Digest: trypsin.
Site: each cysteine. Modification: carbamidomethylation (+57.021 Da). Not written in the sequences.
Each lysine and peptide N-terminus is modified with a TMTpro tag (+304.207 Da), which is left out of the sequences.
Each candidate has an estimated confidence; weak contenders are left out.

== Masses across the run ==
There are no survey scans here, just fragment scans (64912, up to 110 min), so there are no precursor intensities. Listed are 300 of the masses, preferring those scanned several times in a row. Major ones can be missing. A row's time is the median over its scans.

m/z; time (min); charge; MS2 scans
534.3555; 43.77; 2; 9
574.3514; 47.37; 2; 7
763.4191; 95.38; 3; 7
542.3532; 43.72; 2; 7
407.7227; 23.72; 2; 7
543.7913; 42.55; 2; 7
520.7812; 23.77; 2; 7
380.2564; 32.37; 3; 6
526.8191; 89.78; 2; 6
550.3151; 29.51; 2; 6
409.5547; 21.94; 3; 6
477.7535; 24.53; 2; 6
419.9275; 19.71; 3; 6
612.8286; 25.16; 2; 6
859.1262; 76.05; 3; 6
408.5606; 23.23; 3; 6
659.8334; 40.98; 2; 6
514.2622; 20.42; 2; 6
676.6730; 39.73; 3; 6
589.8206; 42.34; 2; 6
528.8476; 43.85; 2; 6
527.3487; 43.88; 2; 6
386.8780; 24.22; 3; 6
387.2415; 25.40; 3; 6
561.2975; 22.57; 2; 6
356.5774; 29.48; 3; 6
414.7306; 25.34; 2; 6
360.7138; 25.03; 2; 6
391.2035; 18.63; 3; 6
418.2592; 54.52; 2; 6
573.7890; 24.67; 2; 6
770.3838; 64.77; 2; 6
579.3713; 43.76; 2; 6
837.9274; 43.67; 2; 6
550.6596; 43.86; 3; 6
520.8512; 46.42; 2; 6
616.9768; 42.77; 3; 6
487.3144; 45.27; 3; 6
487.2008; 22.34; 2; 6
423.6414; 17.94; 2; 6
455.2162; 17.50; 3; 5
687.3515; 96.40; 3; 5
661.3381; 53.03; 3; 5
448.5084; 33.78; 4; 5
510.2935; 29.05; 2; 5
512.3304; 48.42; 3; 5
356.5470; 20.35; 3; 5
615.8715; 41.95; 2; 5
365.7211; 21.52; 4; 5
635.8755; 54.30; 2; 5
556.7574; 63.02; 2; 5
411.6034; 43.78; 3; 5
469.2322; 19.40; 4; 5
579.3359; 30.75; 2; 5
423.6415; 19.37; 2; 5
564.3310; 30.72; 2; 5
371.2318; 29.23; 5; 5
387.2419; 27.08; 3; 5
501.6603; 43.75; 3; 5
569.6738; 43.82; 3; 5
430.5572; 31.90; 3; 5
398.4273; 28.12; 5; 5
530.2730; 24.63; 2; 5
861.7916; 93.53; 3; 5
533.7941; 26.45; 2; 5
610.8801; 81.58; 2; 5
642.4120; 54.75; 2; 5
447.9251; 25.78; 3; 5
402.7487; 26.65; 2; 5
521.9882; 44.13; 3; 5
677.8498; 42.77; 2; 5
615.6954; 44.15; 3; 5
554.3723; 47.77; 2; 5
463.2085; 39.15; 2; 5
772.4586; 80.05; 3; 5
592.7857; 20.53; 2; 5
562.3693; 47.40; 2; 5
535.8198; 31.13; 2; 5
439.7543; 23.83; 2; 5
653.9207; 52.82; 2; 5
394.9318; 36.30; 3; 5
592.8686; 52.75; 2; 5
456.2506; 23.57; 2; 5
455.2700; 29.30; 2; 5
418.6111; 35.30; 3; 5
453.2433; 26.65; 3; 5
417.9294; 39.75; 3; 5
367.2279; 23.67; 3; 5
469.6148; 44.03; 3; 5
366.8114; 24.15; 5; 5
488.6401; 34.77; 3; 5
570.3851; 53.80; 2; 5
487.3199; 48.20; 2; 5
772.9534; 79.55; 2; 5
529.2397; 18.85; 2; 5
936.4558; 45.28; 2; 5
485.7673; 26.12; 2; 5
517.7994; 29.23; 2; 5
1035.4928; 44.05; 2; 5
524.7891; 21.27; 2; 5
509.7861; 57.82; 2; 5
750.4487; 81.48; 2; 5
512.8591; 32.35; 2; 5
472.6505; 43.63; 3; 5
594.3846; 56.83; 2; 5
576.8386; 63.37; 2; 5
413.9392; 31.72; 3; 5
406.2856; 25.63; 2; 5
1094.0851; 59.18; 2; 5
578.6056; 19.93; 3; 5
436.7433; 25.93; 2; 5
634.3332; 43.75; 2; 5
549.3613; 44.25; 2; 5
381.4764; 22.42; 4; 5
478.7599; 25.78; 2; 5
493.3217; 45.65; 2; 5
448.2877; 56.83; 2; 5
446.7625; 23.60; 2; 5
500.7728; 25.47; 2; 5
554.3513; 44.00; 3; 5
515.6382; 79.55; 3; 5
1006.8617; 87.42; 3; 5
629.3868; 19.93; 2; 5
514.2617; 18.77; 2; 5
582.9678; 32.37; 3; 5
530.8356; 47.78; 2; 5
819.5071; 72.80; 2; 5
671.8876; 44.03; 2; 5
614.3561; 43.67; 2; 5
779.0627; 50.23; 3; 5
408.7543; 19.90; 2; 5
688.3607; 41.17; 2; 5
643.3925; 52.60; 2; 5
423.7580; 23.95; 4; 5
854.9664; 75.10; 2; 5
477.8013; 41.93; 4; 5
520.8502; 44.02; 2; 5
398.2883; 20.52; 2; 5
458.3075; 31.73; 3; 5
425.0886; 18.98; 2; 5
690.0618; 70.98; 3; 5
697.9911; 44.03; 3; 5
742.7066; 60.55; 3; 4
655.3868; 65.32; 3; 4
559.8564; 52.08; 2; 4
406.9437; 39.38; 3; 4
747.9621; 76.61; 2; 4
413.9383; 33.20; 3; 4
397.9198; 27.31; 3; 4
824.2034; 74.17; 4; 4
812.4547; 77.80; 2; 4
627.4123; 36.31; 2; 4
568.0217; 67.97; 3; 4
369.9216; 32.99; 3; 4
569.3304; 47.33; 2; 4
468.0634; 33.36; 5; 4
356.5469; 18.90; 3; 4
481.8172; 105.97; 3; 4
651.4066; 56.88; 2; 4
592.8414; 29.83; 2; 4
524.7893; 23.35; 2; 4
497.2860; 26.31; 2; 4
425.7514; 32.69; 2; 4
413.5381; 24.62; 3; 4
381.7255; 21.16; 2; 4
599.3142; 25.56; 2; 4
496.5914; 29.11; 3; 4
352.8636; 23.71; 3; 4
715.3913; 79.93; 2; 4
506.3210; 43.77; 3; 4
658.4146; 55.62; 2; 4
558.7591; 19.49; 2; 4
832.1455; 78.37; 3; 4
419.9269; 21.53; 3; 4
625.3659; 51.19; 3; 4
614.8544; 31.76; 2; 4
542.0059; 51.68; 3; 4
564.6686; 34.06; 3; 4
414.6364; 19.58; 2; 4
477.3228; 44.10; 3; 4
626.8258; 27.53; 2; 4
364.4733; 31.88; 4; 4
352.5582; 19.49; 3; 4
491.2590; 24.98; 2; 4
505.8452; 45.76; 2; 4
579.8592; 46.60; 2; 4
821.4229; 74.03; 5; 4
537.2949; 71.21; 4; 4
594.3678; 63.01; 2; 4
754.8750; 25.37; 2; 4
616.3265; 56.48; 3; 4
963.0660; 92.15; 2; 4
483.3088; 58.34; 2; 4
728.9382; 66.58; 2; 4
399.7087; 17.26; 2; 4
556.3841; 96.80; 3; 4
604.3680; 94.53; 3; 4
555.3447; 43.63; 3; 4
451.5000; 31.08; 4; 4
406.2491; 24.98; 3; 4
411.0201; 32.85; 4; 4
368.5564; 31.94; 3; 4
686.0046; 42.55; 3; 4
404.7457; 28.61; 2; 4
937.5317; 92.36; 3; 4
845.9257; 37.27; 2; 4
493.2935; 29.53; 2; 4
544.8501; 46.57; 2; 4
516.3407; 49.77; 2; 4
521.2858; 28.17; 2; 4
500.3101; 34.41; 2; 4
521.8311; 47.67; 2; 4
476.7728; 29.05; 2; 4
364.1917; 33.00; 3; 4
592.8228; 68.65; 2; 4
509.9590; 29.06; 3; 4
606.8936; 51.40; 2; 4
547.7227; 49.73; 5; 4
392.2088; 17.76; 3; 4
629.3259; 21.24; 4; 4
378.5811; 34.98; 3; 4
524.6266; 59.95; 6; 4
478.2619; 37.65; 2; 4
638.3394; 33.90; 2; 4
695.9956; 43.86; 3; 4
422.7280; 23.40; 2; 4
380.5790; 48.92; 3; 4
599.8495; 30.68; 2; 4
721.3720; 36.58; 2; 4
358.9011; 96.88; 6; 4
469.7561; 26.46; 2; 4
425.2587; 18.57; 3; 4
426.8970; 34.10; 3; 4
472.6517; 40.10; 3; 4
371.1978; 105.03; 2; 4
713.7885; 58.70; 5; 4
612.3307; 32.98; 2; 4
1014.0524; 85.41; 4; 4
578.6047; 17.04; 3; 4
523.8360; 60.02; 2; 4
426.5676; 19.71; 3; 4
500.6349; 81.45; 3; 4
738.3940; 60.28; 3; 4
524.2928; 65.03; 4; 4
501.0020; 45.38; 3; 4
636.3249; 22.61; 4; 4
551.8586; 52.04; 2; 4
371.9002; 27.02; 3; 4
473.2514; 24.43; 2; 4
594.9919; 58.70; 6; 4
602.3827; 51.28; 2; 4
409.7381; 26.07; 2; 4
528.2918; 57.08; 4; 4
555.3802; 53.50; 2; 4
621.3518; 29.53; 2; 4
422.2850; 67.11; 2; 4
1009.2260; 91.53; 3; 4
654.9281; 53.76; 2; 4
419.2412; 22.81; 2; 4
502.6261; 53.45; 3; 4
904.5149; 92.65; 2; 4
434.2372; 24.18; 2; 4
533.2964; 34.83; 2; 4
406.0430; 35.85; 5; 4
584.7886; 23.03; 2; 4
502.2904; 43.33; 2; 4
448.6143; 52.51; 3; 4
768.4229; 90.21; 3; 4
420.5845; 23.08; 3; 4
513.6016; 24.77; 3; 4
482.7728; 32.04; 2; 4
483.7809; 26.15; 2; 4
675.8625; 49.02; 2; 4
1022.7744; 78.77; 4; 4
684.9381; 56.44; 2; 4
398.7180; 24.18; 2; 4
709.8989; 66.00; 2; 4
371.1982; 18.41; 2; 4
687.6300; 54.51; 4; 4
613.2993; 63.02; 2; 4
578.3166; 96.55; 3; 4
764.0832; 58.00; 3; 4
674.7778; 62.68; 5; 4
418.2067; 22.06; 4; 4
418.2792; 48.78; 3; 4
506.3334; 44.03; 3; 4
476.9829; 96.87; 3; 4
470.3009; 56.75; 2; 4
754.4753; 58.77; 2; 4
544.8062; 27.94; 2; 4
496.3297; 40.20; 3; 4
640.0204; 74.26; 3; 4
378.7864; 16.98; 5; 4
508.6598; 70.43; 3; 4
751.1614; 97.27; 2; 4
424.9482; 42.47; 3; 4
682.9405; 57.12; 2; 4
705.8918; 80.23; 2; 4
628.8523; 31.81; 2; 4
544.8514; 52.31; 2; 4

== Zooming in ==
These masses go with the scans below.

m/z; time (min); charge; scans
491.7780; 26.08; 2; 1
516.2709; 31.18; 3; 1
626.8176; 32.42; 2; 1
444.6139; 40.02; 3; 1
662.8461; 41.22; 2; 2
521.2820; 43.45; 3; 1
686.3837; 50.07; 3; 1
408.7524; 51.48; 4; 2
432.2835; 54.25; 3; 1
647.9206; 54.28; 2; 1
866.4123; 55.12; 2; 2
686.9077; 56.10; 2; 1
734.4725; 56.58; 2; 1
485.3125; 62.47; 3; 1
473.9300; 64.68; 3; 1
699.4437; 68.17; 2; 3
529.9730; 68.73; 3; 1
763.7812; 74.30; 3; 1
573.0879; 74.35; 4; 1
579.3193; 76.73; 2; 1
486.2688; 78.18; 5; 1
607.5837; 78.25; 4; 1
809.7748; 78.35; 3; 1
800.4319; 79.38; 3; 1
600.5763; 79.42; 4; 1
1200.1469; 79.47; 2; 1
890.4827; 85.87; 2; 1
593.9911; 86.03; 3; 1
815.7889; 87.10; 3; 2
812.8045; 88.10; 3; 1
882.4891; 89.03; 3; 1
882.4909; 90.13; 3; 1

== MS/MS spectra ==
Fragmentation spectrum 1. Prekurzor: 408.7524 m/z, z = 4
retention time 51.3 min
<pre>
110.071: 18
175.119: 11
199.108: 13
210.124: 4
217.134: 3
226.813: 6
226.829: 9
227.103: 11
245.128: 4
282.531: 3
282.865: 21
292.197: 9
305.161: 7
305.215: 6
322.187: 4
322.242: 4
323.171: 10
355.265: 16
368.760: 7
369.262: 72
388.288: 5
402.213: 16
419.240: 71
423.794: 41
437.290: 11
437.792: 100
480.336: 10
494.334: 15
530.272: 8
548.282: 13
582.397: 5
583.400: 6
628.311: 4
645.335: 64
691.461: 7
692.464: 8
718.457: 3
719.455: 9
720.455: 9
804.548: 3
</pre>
Top candidate: KHLPEPFR, very high, 99%
Peak assignments:
  110.071 imm(H)
  175.119 y1+
  199.108 int(PE-CO)
  210.124 y3++
  217.134 int(PF-CO)
  227.103 int(PE)
  245.128 int(PF)
  292.197 b2+++
  305.161 y2-NH3+
  305.215 whole tag
  322.187 y2+
  323.171 y5++
  369.262 b1++
  402.213 y3-NH3+
  419.240 y3+
  437.792 b2++
  494.334 b3++
  530.272 y4-H2O+
  548.282 y4+
  628.311 y5-NH3+
  645.335 y5+

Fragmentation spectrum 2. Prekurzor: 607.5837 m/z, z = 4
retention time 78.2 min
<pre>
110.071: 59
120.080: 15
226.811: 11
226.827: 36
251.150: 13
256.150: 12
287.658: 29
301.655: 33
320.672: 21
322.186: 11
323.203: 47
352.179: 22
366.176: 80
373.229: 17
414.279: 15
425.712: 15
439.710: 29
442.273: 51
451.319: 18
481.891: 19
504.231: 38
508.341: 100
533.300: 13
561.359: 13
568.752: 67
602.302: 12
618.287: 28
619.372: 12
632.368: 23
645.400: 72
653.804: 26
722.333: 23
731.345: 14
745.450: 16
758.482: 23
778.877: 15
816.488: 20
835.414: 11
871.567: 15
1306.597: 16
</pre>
Top candidate: HCEFEEVAHLLIHGK, very high, 99%
Peak assignments:
  110.071 imm(H)
  120.080 imm(F)
  251.150 int(HL)
  301.655 b2++
  322.186 int(AHL)
  323.203 y3++
  366.176 b3++
  414.279 a1+
  439.710 b4++
  442.273 b1+
  451.319 y1+
  481.891 b9+++
  504.231 b5++
  508.341 y2+
  561.359 y7++
  568.752 b6++
  602.302 b2+
  618.287 b7++
  645.400 y3+
  653.804 b8++
  722.333 b9++
  731.345 b3+
  758.482 y4+
  778.877 b10++
  835.414 b11++
  871.567 y5+
  1306.597 b8+

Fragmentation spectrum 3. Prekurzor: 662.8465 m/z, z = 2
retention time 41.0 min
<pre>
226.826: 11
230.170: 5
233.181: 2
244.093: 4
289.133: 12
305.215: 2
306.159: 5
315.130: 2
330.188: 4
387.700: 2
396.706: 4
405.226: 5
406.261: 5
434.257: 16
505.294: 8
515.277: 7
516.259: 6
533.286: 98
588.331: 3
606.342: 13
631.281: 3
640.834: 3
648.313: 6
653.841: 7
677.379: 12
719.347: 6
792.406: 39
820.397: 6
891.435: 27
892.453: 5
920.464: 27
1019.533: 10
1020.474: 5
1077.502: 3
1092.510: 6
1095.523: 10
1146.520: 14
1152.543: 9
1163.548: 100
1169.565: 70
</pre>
Top candidate: EATADQVMR, very high, 99%
Peak assignments:
  244.093 int(DQ)
  289.133 y2-NH3+
  305.215 whole tag
  306.159 y2+
  315.130 int(ADQ)
  405.226 y3+
  406.261 a1+
  434.257 b1+
  505.294 b2+
  515.277 y4-H2O+
  516.259 y4-NH3+
  533.286 y4+
  588.331 b3-H2O+
  606.342 b3+
  631.281 y5-NH3+
  648.313 y5+
  653.841 parent-H2O++
  677.379 b4+
  719.347 y6+
  792.406 b5+
  820.397 y7+
  891.435 y8+
  920.464 b6+
  1019.533 b7+

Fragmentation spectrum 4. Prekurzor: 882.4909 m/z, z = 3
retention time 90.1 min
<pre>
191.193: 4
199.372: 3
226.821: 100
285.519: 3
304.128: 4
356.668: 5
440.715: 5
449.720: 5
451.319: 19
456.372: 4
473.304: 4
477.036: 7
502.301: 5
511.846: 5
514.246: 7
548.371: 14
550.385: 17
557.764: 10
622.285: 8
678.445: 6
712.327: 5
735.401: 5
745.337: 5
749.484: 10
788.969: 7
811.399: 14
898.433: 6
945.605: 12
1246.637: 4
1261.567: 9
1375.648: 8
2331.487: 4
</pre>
Top candidate: M(ox)EMVSFSELVLNPVAQVK, moderate, 65%; else MEM(ox)VSFSELVLNPVAQVK, very low, 30%
Localization is not certain.
Peak assignments for the first candidate:
  451.319 y1+
  473.304 y6++
  550.385 y2+
  678.445 y3+
  712.327 b3+
  749.484 y4+
  811.399 b4+
  898.433 b5+
  945.605 y6+
  1261.567 b8+

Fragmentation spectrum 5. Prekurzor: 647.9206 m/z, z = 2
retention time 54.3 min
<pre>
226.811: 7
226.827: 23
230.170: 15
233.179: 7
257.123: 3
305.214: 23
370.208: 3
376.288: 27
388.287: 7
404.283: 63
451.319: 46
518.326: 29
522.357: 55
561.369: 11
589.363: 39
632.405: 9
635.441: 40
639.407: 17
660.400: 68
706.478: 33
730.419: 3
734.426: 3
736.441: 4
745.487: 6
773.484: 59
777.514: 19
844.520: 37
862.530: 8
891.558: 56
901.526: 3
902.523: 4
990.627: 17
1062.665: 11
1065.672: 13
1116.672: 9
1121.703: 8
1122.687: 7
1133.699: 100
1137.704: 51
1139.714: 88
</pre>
Top candidate: VNAALAK, very high, 99%
Peak assignments:
  257.123 int(NAA)
  305.214 whole tag
  370.208 int(NAAL)
  376.288 a1+
  404.283 b1+
  451.319 y1+
  518.326 b2+
  522.357 y2+
  561.369 a3+
  589.363 b3+
  632.405 a4+
  635.441 y3+
  639.407 parent-NH3++
  660.400 b4+
  706.478 y4+
  745.487 a5+
  773.484 b5+
  777.514 y5+
  844.520 b6+
  891.558 y6+

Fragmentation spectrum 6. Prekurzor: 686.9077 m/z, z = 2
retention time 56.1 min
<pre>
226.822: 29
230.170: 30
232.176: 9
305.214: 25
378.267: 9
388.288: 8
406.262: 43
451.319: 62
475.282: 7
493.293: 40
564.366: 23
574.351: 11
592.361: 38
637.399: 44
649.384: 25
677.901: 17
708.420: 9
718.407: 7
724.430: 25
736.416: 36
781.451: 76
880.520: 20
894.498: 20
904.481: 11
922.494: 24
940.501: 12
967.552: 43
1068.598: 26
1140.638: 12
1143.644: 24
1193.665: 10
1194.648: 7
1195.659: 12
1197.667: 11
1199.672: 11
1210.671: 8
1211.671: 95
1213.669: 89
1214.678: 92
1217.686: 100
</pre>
Top candidate: TSVGSWK, very high, 99%
Peak assignments:
  305.214 whole tag
  378.267 a1+
  406.262 b1+
  451.319 y1+
  475.282 b2-H2O+
  493.293 b2+
  564.366 a3+
  574.351 b3-H2O+
  592.361 b3+
  637.399 y2+
  649.384 b4+
  677.901 parent-H2O++
  708.420 a5+
  718.407 b5-H2O+
  724.430 y3+
  736.416 b5+
  781.451 y4+
  880.520 y5+
  894.498 a6+
  904.481 b6-H2O+
  922.494 b6+
  967.552 y6+

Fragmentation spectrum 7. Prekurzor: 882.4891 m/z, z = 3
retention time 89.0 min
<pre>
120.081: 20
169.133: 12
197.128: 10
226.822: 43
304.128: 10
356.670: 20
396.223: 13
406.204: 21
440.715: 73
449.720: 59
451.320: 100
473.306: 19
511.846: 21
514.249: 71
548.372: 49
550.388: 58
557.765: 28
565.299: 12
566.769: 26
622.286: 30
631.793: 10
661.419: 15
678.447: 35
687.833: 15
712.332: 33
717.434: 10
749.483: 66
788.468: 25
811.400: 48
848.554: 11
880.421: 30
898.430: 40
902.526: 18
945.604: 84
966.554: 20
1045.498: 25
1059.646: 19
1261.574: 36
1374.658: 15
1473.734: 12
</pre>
Top candidate: MEM(ox)VSFSELVLNPVAQVK, high, 95%; else M(ox)EMVSFSELVLNPVAQVK, very low, 5%
Localization is not certain.
Peak assignments for the first candidate:
  120.081 imm(F)
  169.133 int(PV-CO)
  197.128 int(PV)
  396.223 int(PVAQ)
  451.320 y1+
  473.306 y6++
  550.388 y2+
  565.299 b2+
  661.419 y3-NH3+
  678.447 y3+
  712.332 b3+
  749.483 y4+
  811.400 b4+
  848.554 y5+
  880.421 b5-H2O+
  898.430 b5+
  945.604 y6+
  1045.498 b6+
  1059.646 y7+
  1261.574 b8+
  1374.658 b9+
  1473.734 b10+

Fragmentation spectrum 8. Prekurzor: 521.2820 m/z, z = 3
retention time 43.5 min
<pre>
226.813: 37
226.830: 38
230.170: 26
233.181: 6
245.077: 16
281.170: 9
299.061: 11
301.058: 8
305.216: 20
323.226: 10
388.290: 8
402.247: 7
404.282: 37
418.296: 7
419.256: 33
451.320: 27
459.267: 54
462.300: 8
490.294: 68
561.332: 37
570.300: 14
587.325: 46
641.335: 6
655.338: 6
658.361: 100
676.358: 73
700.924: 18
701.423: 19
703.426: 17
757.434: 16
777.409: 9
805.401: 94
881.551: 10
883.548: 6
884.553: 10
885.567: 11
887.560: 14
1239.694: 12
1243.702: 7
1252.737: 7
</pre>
Top candidate: NAADEVAQGNLR, very high, 99%
Peak assignments:
  245.077 int(DE)
  305.216 whole tag
  402.247 y3+
  419.256 b1+
  459.267 y4+
  462.300 a2+
  490.294 b2+
  561.332 b3+
  570.300 y5-NH3+
  587.325 y5+
  641.335 y6-NH3+
  658.361 y6+
  676.358 b4+
  757.434 y7+
  777.409 a5+
  805.401 b5+

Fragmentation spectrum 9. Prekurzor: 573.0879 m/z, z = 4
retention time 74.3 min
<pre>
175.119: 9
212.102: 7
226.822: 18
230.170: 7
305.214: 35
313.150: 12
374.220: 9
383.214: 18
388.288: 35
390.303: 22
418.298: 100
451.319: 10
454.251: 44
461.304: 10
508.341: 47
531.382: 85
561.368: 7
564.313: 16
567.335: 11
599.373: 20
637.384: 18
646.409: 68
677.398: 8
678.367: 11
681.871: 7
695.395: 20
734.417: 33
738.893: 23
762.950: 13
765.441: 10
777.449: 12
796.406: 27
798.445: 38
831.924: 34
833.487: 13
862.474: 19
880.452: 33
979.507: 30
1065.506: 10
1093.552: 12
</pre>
Top candidate: ILDMSDLKQEGK, very high, 99%
Peak assignments:
  305.214 whole tag
  374.220 y4-H2O++
  390.303 a1+
  418.298 b1+
  451.319 y1+
  508.341 y2+
  531.382 b2+
  561.368 int(KQ)
  599.373 y5++
  637.384 y3+
  646.409 b3+
  762.950 b8++
  765.441 y4+
  777.449 b4+
  979.507 b6+
Probable co-eluting peptide: ILPADNLRPWDQIAHAR/4 at m/z 573.32, with y1+ 175.119, y3+ 383.214, y4+ 454.251, y5+ 567.335, y6+ 695.395, y9+ 1093.552

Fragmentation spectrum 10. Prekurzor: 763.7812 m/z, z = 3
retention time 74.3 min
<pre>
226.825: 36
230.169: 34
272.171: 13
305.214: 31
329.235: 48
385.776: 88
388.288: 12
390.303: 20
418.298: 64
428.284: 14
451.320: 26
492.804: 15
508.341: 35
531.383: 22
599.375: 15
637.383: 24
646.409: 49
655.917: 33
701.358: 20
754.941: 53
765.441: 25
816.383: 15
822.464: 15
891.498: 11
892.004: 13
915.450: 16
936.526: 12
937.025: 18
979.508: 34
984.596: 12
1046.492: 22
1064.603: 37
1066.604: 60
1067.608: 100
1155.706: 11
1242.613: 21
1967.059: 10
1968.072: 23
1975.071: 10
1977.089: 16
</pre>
The same neutral mass as scan 9, at another charge and at about the same time. Recurring here: scan 9's b2+, b3+, b6+, y1+, y2+, y3+, y4+ and y5++.
Top candidate: ILDMSDLKQEGK, very high, 99%
Peak assignments:
  305.214 whole tag
  390.303 a1+
  418.298 b1+
  451.320 y1+
  508.341 y2+
  531.383 b2+
  599.375 y5++
  637.383 y3+
  646.409 b3+
  655.917 y6++
  765.441 y4+
  822.464 y9++
  891.498 b10++
  892.004 b10++ iso1
  936.526 y11++
  937.025 y11++ iso1
  979.508 b6+

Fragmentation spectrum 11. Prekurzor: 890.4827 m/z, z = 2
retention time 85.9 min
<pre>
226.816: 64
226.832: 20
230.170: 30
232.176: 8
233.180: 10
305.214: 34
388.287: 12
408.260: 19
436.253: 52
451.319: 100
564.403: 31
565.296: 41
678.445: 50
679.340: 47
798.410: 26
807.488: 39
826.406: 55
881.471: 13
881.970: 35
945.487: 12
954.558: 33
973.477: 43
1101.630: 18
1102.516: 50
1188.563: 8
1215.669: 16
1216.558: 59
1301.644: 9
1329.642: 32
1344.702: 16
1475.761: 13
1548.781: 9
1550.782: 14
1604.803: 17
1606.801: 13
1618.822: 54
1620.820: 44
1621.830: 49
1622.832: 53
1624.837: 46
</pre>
Top candidate: MENFFENLK, very high, 99%
Peak assignments:
  305.214 whole tag
  408.260 a1+
  436.253 b1+
  451.319 y1+
  564.403 y2+
  565.296 b2+
  678.445 y3+
  679.340 b3+
  798.410 a4+
  807.488 y4+
  826.406 b4+
  881.471 parent-H2O++
  881.970 parent-NH3++
  954.558 y5+
  973.477 b5+
  1101.630 y6+
  1102.516 b6+
  1188.563 a7+
  1215.669 y7+
  1216.558 b7+
  1301.644 a8+
  1329.642 b8+
  1344.702 y8+

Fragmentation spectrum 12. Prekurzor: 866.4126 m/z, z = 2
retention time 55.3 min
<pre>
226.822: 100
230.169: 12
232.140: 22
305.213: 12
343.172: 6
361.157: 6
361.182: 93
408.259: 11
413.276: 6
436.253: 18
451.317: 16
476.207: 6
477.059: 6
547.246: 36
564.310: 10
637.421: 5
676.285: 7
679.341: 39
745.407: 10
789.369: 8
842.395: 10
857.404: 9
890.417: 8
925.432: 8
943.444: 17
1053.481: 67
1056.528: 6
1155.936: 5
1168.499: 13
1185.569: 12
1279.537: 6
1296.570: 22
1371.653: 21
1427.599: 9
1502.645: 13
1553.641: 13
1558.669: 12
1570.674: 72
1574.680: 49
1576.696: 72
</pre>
Top candidate: MQDYTLEADEGR, very high, 98%
Peak assignments:
  232.140 y2+
  305.213 whole tag
  343.172 y3-H2O+
  361.182 y3+
  408.259 a1+
  436.253 b1+
  476.207 y4+
  547.246 y5+
  564.310 b2+
  676.285 y6+
  679.341 b3+
  789.369 y7+
  842.395 b4+
  857.404 parent-H2O++
  890.417 y8+
  925.432 b5-H2O+
  943.444 b5+
  1053.481 y9+
  1056.528 b6+
  1168.499 y10+
  1185.569 b7+
  1279.537 y11-NH3+
  1296.570 y11+
  1371.653 b9+

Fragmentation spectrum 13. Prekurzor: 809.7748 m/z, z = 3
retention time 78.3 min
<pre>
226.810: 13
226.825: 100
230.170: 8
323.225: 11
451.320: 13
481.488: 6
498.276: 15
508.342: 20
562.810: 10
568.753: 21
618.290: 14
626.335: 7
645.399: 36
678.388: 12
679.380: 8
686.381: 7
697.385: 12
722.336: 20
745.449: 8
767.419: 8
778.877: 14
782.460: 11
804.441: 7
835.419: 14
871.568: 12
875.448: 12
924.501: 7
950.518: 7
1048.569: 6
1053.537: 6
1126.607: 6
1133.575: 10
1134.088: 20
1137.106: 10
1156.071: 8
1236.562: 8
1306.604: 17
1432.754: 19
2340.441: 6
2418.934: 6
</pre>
The same neutral mass as scan 2, at another charge and at about the same time. Recurring here: scan 2's b8+, b9++, b10++, b11++, y1+, y2+, y3+ and y5+.
Top candidate: HCEFEEVAHLLIHGK, very high, 99%
Peak assignments:
  451.320 y1+
  508.342 y2+
  568.753 b6++
  618.290 b7++
  645.399 y3+
  722.336 b9++
  778.877 b10++
  835.419 b11++
  871.568 y5+
  1306.604 b8+

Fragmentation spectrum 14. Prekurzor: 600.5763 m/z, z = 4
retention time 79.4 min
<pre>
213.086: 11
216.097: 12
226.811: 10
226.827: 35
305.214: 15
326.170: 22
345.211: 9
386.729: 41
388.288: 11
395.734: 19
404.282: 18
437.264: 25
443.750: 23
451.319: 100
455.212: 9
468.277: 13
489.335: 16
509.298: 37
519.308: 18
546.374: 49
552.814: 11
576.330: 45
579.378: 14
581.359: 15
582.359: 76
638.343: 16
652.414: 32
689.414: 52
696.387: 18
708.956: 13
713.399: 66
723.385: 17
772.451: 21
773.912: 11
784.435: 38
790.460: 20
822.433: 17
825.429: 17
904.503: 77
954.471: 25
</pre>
Top candidate: YIDEEVEIPLDEAQK, very high, 99%
Peak assignments:
  305.214 whole tag
  451.319 y1+
  468.277 b1+
  552.814 y7++
  579.378 y2+
  581.359 b2+
  696.387 b3+
  825.429 b4+
  954.471 b5+

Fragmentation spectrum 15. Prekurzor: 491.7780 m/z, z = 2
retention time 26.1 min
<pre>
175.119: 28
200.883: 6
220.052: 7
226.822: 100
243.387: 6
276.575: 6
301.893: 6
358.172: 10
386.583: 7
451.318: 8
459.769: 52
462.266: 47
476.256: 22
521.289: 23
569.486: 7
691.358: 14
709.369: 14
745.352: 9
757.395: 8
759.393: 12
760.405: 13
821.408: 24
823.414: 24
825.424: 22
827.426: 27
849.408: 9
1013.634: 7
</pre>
Top candidate: unknown

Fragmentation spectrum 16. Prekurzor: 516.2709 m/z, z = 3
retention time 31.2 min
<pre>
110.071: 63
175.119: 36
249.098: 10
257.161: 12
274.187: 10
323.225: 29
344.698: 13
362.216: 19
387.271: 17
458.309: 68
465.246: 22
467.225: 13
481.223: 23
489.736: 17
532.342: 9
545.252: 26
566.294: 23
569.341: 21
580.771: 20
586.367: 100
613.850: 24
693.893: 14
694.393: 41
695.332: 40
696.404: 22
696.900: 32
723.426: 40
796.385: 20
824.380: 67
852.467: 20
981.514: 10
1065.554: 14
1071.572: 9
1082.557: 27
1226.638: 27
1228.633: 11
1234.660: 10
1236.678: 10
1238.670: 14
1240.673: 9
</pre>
Top candidate: CTEEHQAIVR, very high, 99%
Peak assignments:
  110.071 imm(H)
  175.119 y1+
  257.161 y2-NH3+
  274.187 y2+
  362.216 y6++
  387.271 y3+
  458.309 y4+
  465.246 b1+
  481.223 b5++
  545.252 b6++
  566.294 b2+
  569.341 y5-NH3+
  580.771 b7++
  586.367 y5+
  695.332 b3+
  723.426 y6+
  796.385 a4+
  824.380 b4+
  852.467 y7+
  981.514 y8+
  1082.557 y9+

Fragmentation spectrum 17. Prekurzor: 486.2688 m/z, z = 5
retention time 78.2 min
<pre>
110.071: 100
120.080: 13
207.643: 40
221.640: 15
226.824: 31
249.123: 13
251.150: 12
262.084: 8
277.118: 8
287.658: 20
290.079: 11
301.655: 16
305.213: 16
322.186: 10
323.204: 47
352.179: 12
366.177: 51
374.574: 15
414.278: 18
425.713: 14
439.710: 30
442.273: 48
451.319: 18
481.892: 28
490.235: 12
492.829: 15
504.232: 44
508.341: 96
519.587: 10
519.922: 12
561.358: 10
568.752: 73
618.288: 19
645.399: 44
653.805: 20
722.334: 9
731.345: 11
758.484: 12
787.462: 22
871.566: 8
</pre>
The same neutral mass as scan 2, in a different charge state and at about the same time. The peaks in common include scan 2's b9+++, y1+, y2+, y3+, y3++, y4+, y5+ and y7++.
Top candidate: HCEFEEVAHLLIHGK, very high, 99%
Peak assignments:
  110.071 imm(H)
  120.080 imm(F)
  221.640 b1++
  249.123 int(EF-CO)
  251.150 int(HL)
  262.084 int(CE-CO)
  277.118 int(EF)
  290.079 int(CE)
  301.655 b2++
  305.213 whole tag
  322.186 int(AHL)
  323.204 y3++
  366.177 b3++
  374.574 y7+++
  414.278 a1+
  439.710 b4++
  442.273 b1+
  451.319 y1+
  481.892 b9+++
  492.829 y6++
  504.232 b5++
  508.341 y2+
  519.587 b10+++
  519.922 b10+++ iso1
  561.358 y7++
  568.752 b6++
  618.288 b7++
  645.399 y3+
  653.805 b8++
  722.334 b9++
  731.345 b3+
  758.484 y4+
  871.566 y5+

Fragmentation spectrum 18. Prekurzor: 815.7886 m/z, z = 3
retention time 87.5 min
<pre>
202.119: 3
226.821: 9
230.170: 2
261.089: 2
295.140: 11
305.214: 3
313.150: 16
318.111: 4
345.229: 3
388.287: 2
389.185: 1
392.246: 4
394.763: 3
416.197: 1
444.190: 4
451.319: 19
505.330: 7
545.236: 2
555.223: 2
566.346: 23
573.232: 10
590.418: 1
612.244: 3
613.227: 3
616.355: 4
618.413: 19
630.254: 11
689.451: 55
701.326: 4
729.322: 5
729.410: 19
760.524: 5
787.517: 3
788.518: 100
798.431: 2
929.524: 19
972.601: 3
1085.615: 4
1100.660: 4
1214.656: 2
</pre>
Top candidate: SLLAVPSQMEGVLSYDK, very high, 99%
Peak assignments:
  261.089 int(ME)
  295.140 int(PSQ-H2O)
  305.214 whole tag
  313.150 int(PSQ)
  318.111 int(MEG)
  392.246 b1+
  444.190 int(PSQM)
  451.319 y1+
  505.330 b2+
  566.346 y2+
  573.232 int(PSQME)
  590.418 a3+
  618.413 b3+
  630.254 int(PSQMEG)
  689.451 b4+
  729.410 y3+
  760.524 a5+
  788.518 b5+
  798.431 y4-H2O+
  929.524 y5+
  972.601 b7+
  1085.615 y7+
  1100.660 b8+
  1214.656 y8+

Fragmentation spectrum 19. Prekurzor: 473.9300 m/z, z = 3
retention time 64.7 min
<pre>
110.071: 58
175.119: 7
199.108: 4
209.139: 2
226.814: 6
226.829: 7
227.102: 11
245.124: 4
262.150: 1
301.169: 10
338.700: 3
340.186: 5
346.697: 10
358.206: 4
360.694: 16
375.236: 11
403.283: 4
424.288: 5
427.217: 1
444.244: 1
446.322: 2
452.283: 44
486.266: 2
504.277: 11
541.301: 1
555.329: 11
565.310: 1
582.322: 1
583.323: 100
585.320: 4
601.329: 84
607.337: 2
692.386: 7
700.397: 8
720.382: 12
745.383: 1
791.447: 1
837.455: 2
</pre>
Top candidate: FMHVPELSR, very high, 99%
Peak assignments:
  110.071 imm(H)
  175.119 y1+
  199.108 int(PE-CO)
  227.102 int(PE)
  245.124 y2-NH3+
  262.150 y2+
  301.169 y5++
  340.186 int(PEL)
  358.206 y3-NH3+
  360.694 b3++
  375.236 y3+
  424.288 a1+
  427.217 int(PELS)
  452.283 b1+
  486.266 y4-H2O+
  504.277 y4+
  555.329 a2+
  565.310 b2-H2O+
  583.323 b2+
  601.329 y5+
  692.386 a3+
  700.397 y6+
  720.382 b3+
  837.455 y7+

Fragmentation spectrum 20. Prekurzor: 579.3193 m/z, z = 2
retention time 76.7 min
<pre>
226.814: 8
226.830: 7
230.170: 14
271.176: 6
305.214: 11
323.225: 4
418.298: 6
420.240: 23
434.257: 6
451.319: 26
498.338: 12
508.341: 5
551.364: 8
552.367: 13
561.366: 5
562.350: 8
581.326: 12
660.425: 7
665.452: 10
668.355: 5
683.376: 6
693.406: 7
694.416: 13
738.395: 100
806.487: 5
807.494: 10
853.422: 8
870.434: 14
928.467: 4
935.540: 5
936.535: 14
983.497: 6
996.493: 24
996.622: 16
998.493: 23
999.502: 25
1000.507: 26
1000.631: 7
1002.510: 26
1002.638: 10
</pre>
Top candidate: N(deam)FTAMLR, high, 90%
Peak assignments:
  271.176 y2-NH3+
  305.214 whole tag
  420.240 b1+
  668.355 b3+
  738.395 y6+
  853.422 b5-NH3+
  870.434 b5+

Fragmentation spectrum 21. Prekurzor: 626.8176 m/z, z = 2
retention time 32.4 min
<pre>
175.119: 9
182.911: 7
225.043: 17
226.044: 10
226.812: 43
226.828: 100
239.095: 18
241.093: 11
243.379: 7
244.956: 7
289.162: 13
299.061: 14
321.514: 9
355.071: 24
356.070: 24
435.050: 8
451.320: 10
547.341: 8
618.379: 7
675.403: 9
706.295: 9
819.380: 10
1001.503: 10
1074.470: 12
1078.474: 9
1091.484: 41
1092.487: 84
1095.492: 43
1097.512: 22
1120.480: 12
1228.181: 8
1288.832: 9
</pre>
Top candidate: EIAGCENR, high, 90%
Peak assignments:
  175.119 y1+
  289.162 y2+
  547.341 b2+
  618.379 b3+
  675.403 b4+
  706.295 y6+
  819.380 y7+

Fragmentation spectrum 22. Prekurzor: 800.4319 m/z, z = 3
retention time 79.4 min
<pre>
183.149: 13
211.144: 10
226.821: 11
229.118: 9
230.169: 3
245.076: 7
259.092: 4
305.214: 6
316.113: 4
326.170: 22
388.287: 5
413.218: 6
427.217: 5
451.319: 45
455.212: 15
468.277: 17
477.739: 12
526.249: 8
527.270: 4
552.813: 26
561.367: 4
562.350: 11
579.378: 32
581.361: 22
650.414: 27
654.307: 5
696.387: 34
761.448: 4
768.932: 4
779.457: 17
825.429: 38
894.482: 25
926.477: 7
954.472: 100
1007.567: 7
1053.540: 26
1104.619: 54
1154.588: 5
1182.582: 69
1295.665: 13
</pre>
Same neutral mass as scan 14, at another charge and at about the same time. The peaks in common include scan 14's b1+, b2+, b3+, b4+, b5+, y1+, y2+ and y7++.
Top candidate: YIDEEVEIPLDEAQK, very high, 99%
Peak assignments:
  183.149 int(IP-CO)
  211.144 int(IP)
  229.118 int(ID)
  245.076 int(DE)
  259.092 int(EE)
  305.214 whole tag
  316.113 int(DEA)
  326.170 int(PLD)
  451.319 y1+
  455.212 int(PLDE)
  468.277 b1+
  526.249 int(PLDEA)
  552.813 y7++
  561.367 y2-H2O+
  562.350 y2-NH3+
  579.378 y2+
  581.361 b2+
  650.414 y3+
  654.307 int(PLDEAQ)
  696.387 b3+
  761.448 y4-H2O+
  779.457 y4+
  825.429 b4+
  894.482 y5+
  926.477 a5+
  954.472 b5+
  1007.567 y6+
  1053.540 b6+
  1104.619 y7+
  1154.588 a7+
  1182.582 b7+
  1295.665 b8+

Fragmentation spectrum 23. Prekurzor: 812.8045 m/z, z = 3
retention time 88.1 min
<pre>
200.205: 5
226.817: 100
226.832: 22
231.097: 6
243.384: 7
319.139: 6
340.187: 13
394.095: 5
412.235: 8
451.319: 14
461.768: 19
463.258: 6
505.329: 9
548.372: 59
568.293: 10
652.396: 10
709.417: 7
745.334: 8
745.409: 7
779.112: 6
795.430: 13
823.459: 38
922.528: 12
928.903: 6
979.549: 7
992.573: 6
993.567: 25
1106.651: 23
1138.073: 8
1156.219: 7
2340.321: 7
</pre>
Top candidate: TVFGNVALPLELDNTPK, very high, 99%
Peak assignments:
  319.139 int(FGN)
  340.187 int(PLE)
  451.319 y1+
  505.329 b2+
  548.372 y2+
  568.293 int(PLELD)
  652.396 b3+
  709.417 b4+
  823.459 b5+
  922.528 b6+
  993.567 b7+
  1106.651 b8+

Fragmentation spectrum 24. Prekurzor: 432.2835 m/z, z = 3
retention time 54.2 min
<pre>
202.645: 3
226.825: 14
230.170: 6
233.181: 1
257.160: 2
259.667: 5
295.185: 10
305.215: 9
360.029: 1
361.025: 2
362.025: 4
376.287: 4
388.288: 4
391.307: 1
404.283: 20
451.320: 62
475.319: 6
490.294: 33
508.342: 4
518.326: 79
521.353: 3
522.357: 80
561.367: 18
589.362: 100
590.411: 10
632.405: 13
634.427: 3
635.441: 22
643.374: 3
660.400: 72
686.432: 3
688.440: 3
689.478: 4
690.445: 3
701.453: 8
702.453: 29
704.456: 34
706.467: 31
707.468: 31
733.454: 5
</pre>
The same neutral mass as scan 5, at another charge and at about the same time. Recurring here: scan 5's b1+, b2+, b3+, b4+, y1+, y2+ and y3+.
Top candidate: VNAALAK, very high, 99%
Peak assignments:
  305.215 whole tag
  376.287 a1+
  404.283 b1+
  451.320 y1+
  518.326 b2+
  522.357 y2+
  561.367 a3+
  589.362 b3+
  632.405 a4+
  635.441 y3+
  643.374 b4-NH3+
  660.400 b4+

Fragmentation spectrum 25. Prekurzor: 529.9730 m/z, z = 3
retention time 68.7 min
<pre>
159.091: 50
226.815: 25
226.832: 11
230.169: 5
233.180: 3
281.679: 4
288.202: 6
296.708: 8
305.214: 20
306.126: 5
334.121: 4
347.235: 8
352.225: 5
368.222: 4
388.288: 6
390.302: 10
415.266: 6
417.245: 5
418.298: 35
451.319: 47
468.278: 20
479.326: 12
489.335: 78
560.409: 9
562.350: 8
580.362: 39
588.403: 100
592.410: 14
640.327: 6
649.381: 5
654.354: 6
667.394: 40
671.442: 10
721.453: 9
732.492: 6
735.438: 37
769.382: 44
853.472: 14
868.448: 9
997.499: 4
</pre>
Top candidate: IAVM(ox)WSEK, very high, 99%
Peak assignments:
  159.091 imm(W)
  281.679 y2-H2O++
  305.214 whole tag
  306.126 int(M(ox)W-CO)
  334.121 int(M(ox)W)
  390.302 a1+
  418.298 b1+
  451.319 y1+
  489.335 b2+
  560.409 a3+
  562.350 y2-H2O+
  580.362 y2+
  588.403 b3+
  649.381 y3-H2O+
  667.394 y3+
  671.442 b4-CH4SO+
  735.438 b4+
  853.472 y4+

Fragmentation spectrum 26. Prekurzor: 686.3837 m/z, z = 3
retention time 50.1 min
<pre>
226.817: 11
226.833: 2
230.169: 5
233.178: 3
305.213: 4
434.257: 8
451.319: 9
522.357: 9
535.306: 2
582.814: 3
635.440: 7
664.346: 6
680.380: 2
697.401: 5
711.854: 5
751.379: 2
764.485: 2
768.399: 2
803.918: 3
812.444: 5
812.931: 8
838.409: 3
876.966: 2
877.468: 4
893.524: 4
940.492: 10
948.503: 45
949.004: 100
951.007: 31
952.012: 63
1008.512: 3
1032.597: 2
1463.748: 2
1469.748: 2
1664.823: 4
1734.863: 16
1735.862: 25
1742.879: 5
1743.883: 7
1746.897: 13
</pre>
Top candidate: ETESSAVREELAK, very high, 99%
Peak assignments:
  305.213 whole tag
  434.257 b1+
  451.319 y1+
  522.357 y2+
  535.306 b2+
  582.814 b8++
  635.440 y3+
  664.346 b3+
  680.380 parent-H2O+++
  697.401 y10++
  711.854 b10++
  751.379 b4+
  764.485 y4+
  768.399 b11++
  803.918 b12++
  812.444 y12++
  838.409 b5+
  893.524 y5+
  1008.512 b7+
  1032.597 y6-NH3+

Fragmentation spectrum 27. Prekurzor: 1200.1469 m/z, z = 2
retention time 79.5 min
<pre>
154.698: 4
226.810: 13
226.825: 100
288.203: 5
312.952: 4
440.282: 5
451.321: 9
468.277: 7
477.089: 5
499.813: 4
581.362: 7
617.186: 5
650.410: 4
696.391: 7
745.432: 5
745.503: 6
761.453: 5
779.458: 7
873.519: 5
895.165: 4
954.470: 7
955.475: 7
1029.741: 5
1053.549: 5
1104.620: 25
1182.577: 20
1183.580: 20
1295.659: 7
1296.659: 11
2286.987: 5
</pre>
The same neutral mass as scan 14, in a different charge state and at about the same time. Shared peaks include scan 14's b1+, b2+, b3+, b5+ and y1+.
Top candidate: YIDEEVEIPLDEAQK, very high, 99%
Peak assignments:
  440.282 a1+
  451.321 y1+
  468.277 b1+
  581.362 b2+
  650.410 y3+
  696.391 b3+
  761.453 y4-H2O+
  779.458 y4+
  954.470 b5+
  955.475 b5+ iso1
  1053.549 b6+
  1104.620 y7+
  1182.577 b7+
  1183.580 b7+ iso1
  1295.659 b8+

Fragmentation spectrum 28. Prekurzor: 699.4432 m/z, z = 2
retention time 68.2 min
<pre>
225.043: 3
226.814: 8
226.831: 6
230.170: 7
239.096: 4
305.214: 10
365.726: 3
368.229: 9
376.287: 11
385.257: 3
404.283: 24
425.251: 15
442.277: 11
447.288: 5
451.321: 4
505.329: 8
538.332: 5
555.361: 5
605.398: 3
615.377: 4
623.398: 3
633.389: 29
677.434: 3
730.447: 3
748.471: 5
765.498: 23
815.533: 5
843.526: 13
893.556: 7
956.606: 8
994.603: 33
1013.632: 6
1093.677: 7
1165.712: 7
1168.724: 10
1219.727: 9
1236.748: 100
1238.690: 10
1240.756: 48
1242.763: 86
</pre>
Top candidate: VTQPIIGPLR, very high, 99%
Peak assignments:
  305.214 whole tag
  368.229 y3-NH3+
  376.287 a1+
  385.257 y3+
  404.283 b1+
  425.251 y4-NH3+
  442.277 y4+
  505.329 b2+
  538.332 y5-NH3+
  555.361 y5+
  605.398 a3+
  615.377 b3-H2O+
  633.389 b3+
  730.447 b4+
  748.471 y7-NH3+
  765.498 y7+
  815.533 a5+
  843.526 b5+
  893.556 y8+
  956.606 b6+
  994.603 y9+
  1013.632 b7+

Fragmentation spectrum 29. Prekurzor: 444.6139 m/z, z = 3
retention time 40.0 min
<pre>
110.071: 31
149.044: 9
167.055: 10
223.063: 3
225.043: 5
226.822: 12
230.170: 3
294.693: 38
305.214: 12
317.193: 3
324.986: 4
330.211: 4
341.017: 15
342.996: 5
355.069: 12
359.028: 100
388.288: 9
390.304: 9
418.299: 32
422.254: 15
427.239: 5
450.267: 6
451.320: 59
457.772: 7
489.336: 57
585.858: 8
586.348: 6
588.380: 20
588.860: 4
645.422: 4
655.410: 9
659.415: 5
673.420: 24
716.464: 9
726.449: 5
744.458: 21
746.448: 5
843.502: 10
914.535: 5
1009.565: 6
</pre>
Top candidate: IAPSAHK, very high, 99%
Peak assignments:
  110.071 imm(H)
  294.693 y2++
  305.214 whole tag
  330.211 y3++
  390.304 a1+
  418.299 b1+
  422.254 y5++
  451.320 y1+
  457.772 y6++
  489.336 b2+
  588.380 y2+
  645.422 a4+
  655.410 b4-H2O+
  659.415 y3+
  673.420 b4+
  716.464 a5+
  726.449 b5-H2O+
  744.458 b5+
  746.448 y4+
  843.502 y5+
  914.535 y6+

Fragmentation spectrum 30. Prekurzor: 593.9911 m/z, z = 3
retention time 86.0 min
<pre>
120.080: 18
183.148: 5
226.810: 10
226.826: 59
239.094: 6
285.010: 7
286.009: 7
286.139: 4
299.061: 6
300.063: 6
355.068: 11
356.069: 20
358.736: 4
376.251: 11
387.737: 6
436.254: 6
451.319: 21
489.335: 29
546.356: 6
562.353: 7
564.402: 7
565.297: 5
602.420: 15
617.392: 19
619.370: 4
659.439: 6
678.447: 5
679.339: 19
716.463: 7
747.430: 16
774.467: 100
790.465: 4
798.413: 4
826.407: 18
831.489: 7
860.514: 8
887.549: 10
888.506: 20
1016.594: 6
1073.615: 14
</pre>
The same neutral mass as scan 11, at another charge and at about the same time. The peaks in common include scan 11's b1+, b2+, b3+, b4+, y1+, y2+ and y3+.
Top candidate: MENFFENLK, very high, 99%
Peak assignments:
  120.080 imm(F)
  436.254 b1+
  451.319 y1+
  564.402 y2+
  565.297 b2+
  678.447 y3+
  679.339 b3+
  790.465 y4-NH3+
  798.413 a4+
  826.407 b4+

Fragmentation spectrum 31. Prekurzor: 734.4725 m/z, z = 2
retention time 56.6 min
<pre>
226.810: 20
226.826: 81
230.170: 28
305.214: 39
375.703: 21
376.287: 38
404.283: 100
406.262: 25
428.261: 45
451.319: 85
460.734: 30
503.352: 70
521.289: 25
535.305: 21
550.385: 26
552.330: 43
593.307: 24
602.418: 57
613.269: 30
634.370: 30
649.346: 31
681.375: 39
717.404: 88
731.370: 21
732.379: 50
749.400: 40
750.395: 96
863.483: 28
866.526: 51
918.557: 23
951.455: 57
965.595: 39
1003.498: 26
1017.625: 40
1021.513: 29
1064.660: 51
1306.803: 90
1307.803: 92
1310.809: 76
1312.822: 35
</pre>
Top candidate: VVVGSTAVK, very high, 99%
Peak assignments:
  305.214 whole tag
  376.287 a1+
  404.283 b1+
  451.319 y1+
  503.352 b2+
  550.385 y2+
  602.418 b3+
  866.526 y6+
  918.557 b7+
  965.595 y7+
  1017.625 b8+
  1064.660 y8+
Probable co-eluting peptide: TENTIETGVGYSTDVGPR/3 at m/z 734.04, with y4+ 428.261, b2+ 535.305, b3+ 649.346, y7+ 731.370, b4+ 750.395, b5+ 863.483, y9+ 951.455

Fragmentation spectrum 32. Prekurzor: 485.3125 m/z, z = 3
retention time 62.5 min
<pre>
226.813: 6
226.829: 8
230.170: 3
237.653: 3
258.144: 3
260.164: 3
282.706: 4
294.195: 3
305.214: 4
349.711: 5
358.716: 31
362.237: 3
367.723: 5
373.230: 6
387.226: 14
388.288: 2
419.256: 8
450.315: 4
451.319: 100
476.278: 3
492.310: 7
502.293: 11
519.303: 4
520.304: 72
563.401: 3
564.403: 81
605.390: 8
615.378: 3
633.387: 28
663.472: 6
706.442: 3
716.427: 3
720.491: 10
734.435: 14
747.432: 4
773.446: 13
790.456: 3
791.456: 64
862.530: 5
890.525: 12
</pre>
Top candidate: GGTLTGVIK, very high, 99%
Peak assignments:
  258.144 int(TGV)
  282.706 y2++
  305.214 whole tag
  362.237 b1+
  419.256 b2+
  451.319 y1+
  492.310 a3+
  502.293 b3-H2O+
  520.304 b3+
  564.403 y2+
  605.390 a4+
  615.378 b4-H2O+
  633.387 b4+
  663.472 y3+
  706.442 a5+
  716.427 b5-H2O+
  720.491 y4+
  734.435 b5+
  773.446 b6-H2O+
  791.456 b6+
  862.530 a7+
  890.525 b7+

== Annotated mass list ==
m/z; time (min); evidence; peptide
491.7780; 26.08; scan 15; no label
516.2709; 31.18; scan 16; CTEEHQAIVR
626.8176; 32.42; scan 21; EIAGCENR
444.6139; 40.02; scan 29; IAPSAHK
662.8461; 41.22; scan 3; EATADQVMR
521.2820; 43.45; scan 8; NAADEVAQGNLR
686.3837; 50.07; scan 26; ETESSAVREELAK
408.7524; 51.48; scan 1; KHLPEPFR
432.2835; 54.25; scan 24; VNAALAK
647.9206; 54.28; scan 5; VNAALAK
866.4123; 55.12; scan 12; MQDYTLEADEGR
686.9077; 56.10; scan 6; TSVGSWK
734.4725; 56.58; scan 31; VVVGSTAVK
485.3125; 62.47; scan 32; GGTLTGVIK
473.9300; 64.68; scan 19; FMHVPELSR
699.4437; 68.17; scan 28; VTQPIIGPLR
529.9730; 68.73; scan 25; IAVM(ox)WSEK
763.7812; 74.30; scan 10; ILDMSDLKQEGK
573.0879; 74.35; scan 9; ILDMSDLKQEGK
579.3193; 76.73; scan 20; N(deam)FTAMLR
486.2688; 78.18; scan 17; HCEFEEVAHLLIHGK
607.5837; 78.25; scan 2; HCEFEEVAHLLIHGK
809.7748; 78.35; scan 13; HCEFEEVAHLLIHGK
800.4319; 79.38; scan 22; YIDEEVEIPLDEAQK
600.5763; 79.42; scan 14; YIDEEVEIPLDEAQK
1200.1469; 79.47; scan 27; YIDEEVEIPLDEAQK
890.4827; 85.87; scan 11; MENFFENLK
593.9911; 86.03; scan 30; MENFFENLK
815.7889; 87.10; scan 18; SLLAVPSQMEGVLSYDK
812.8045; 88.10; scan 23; TVFGNVALPLELDNTPK
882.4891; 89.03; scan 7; MEM(ox)VSFSELVLNPVAQVK (site uncertain)
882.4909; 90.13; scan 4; M(ox)EMVSFSELVLNPVAQVK (site uncertain)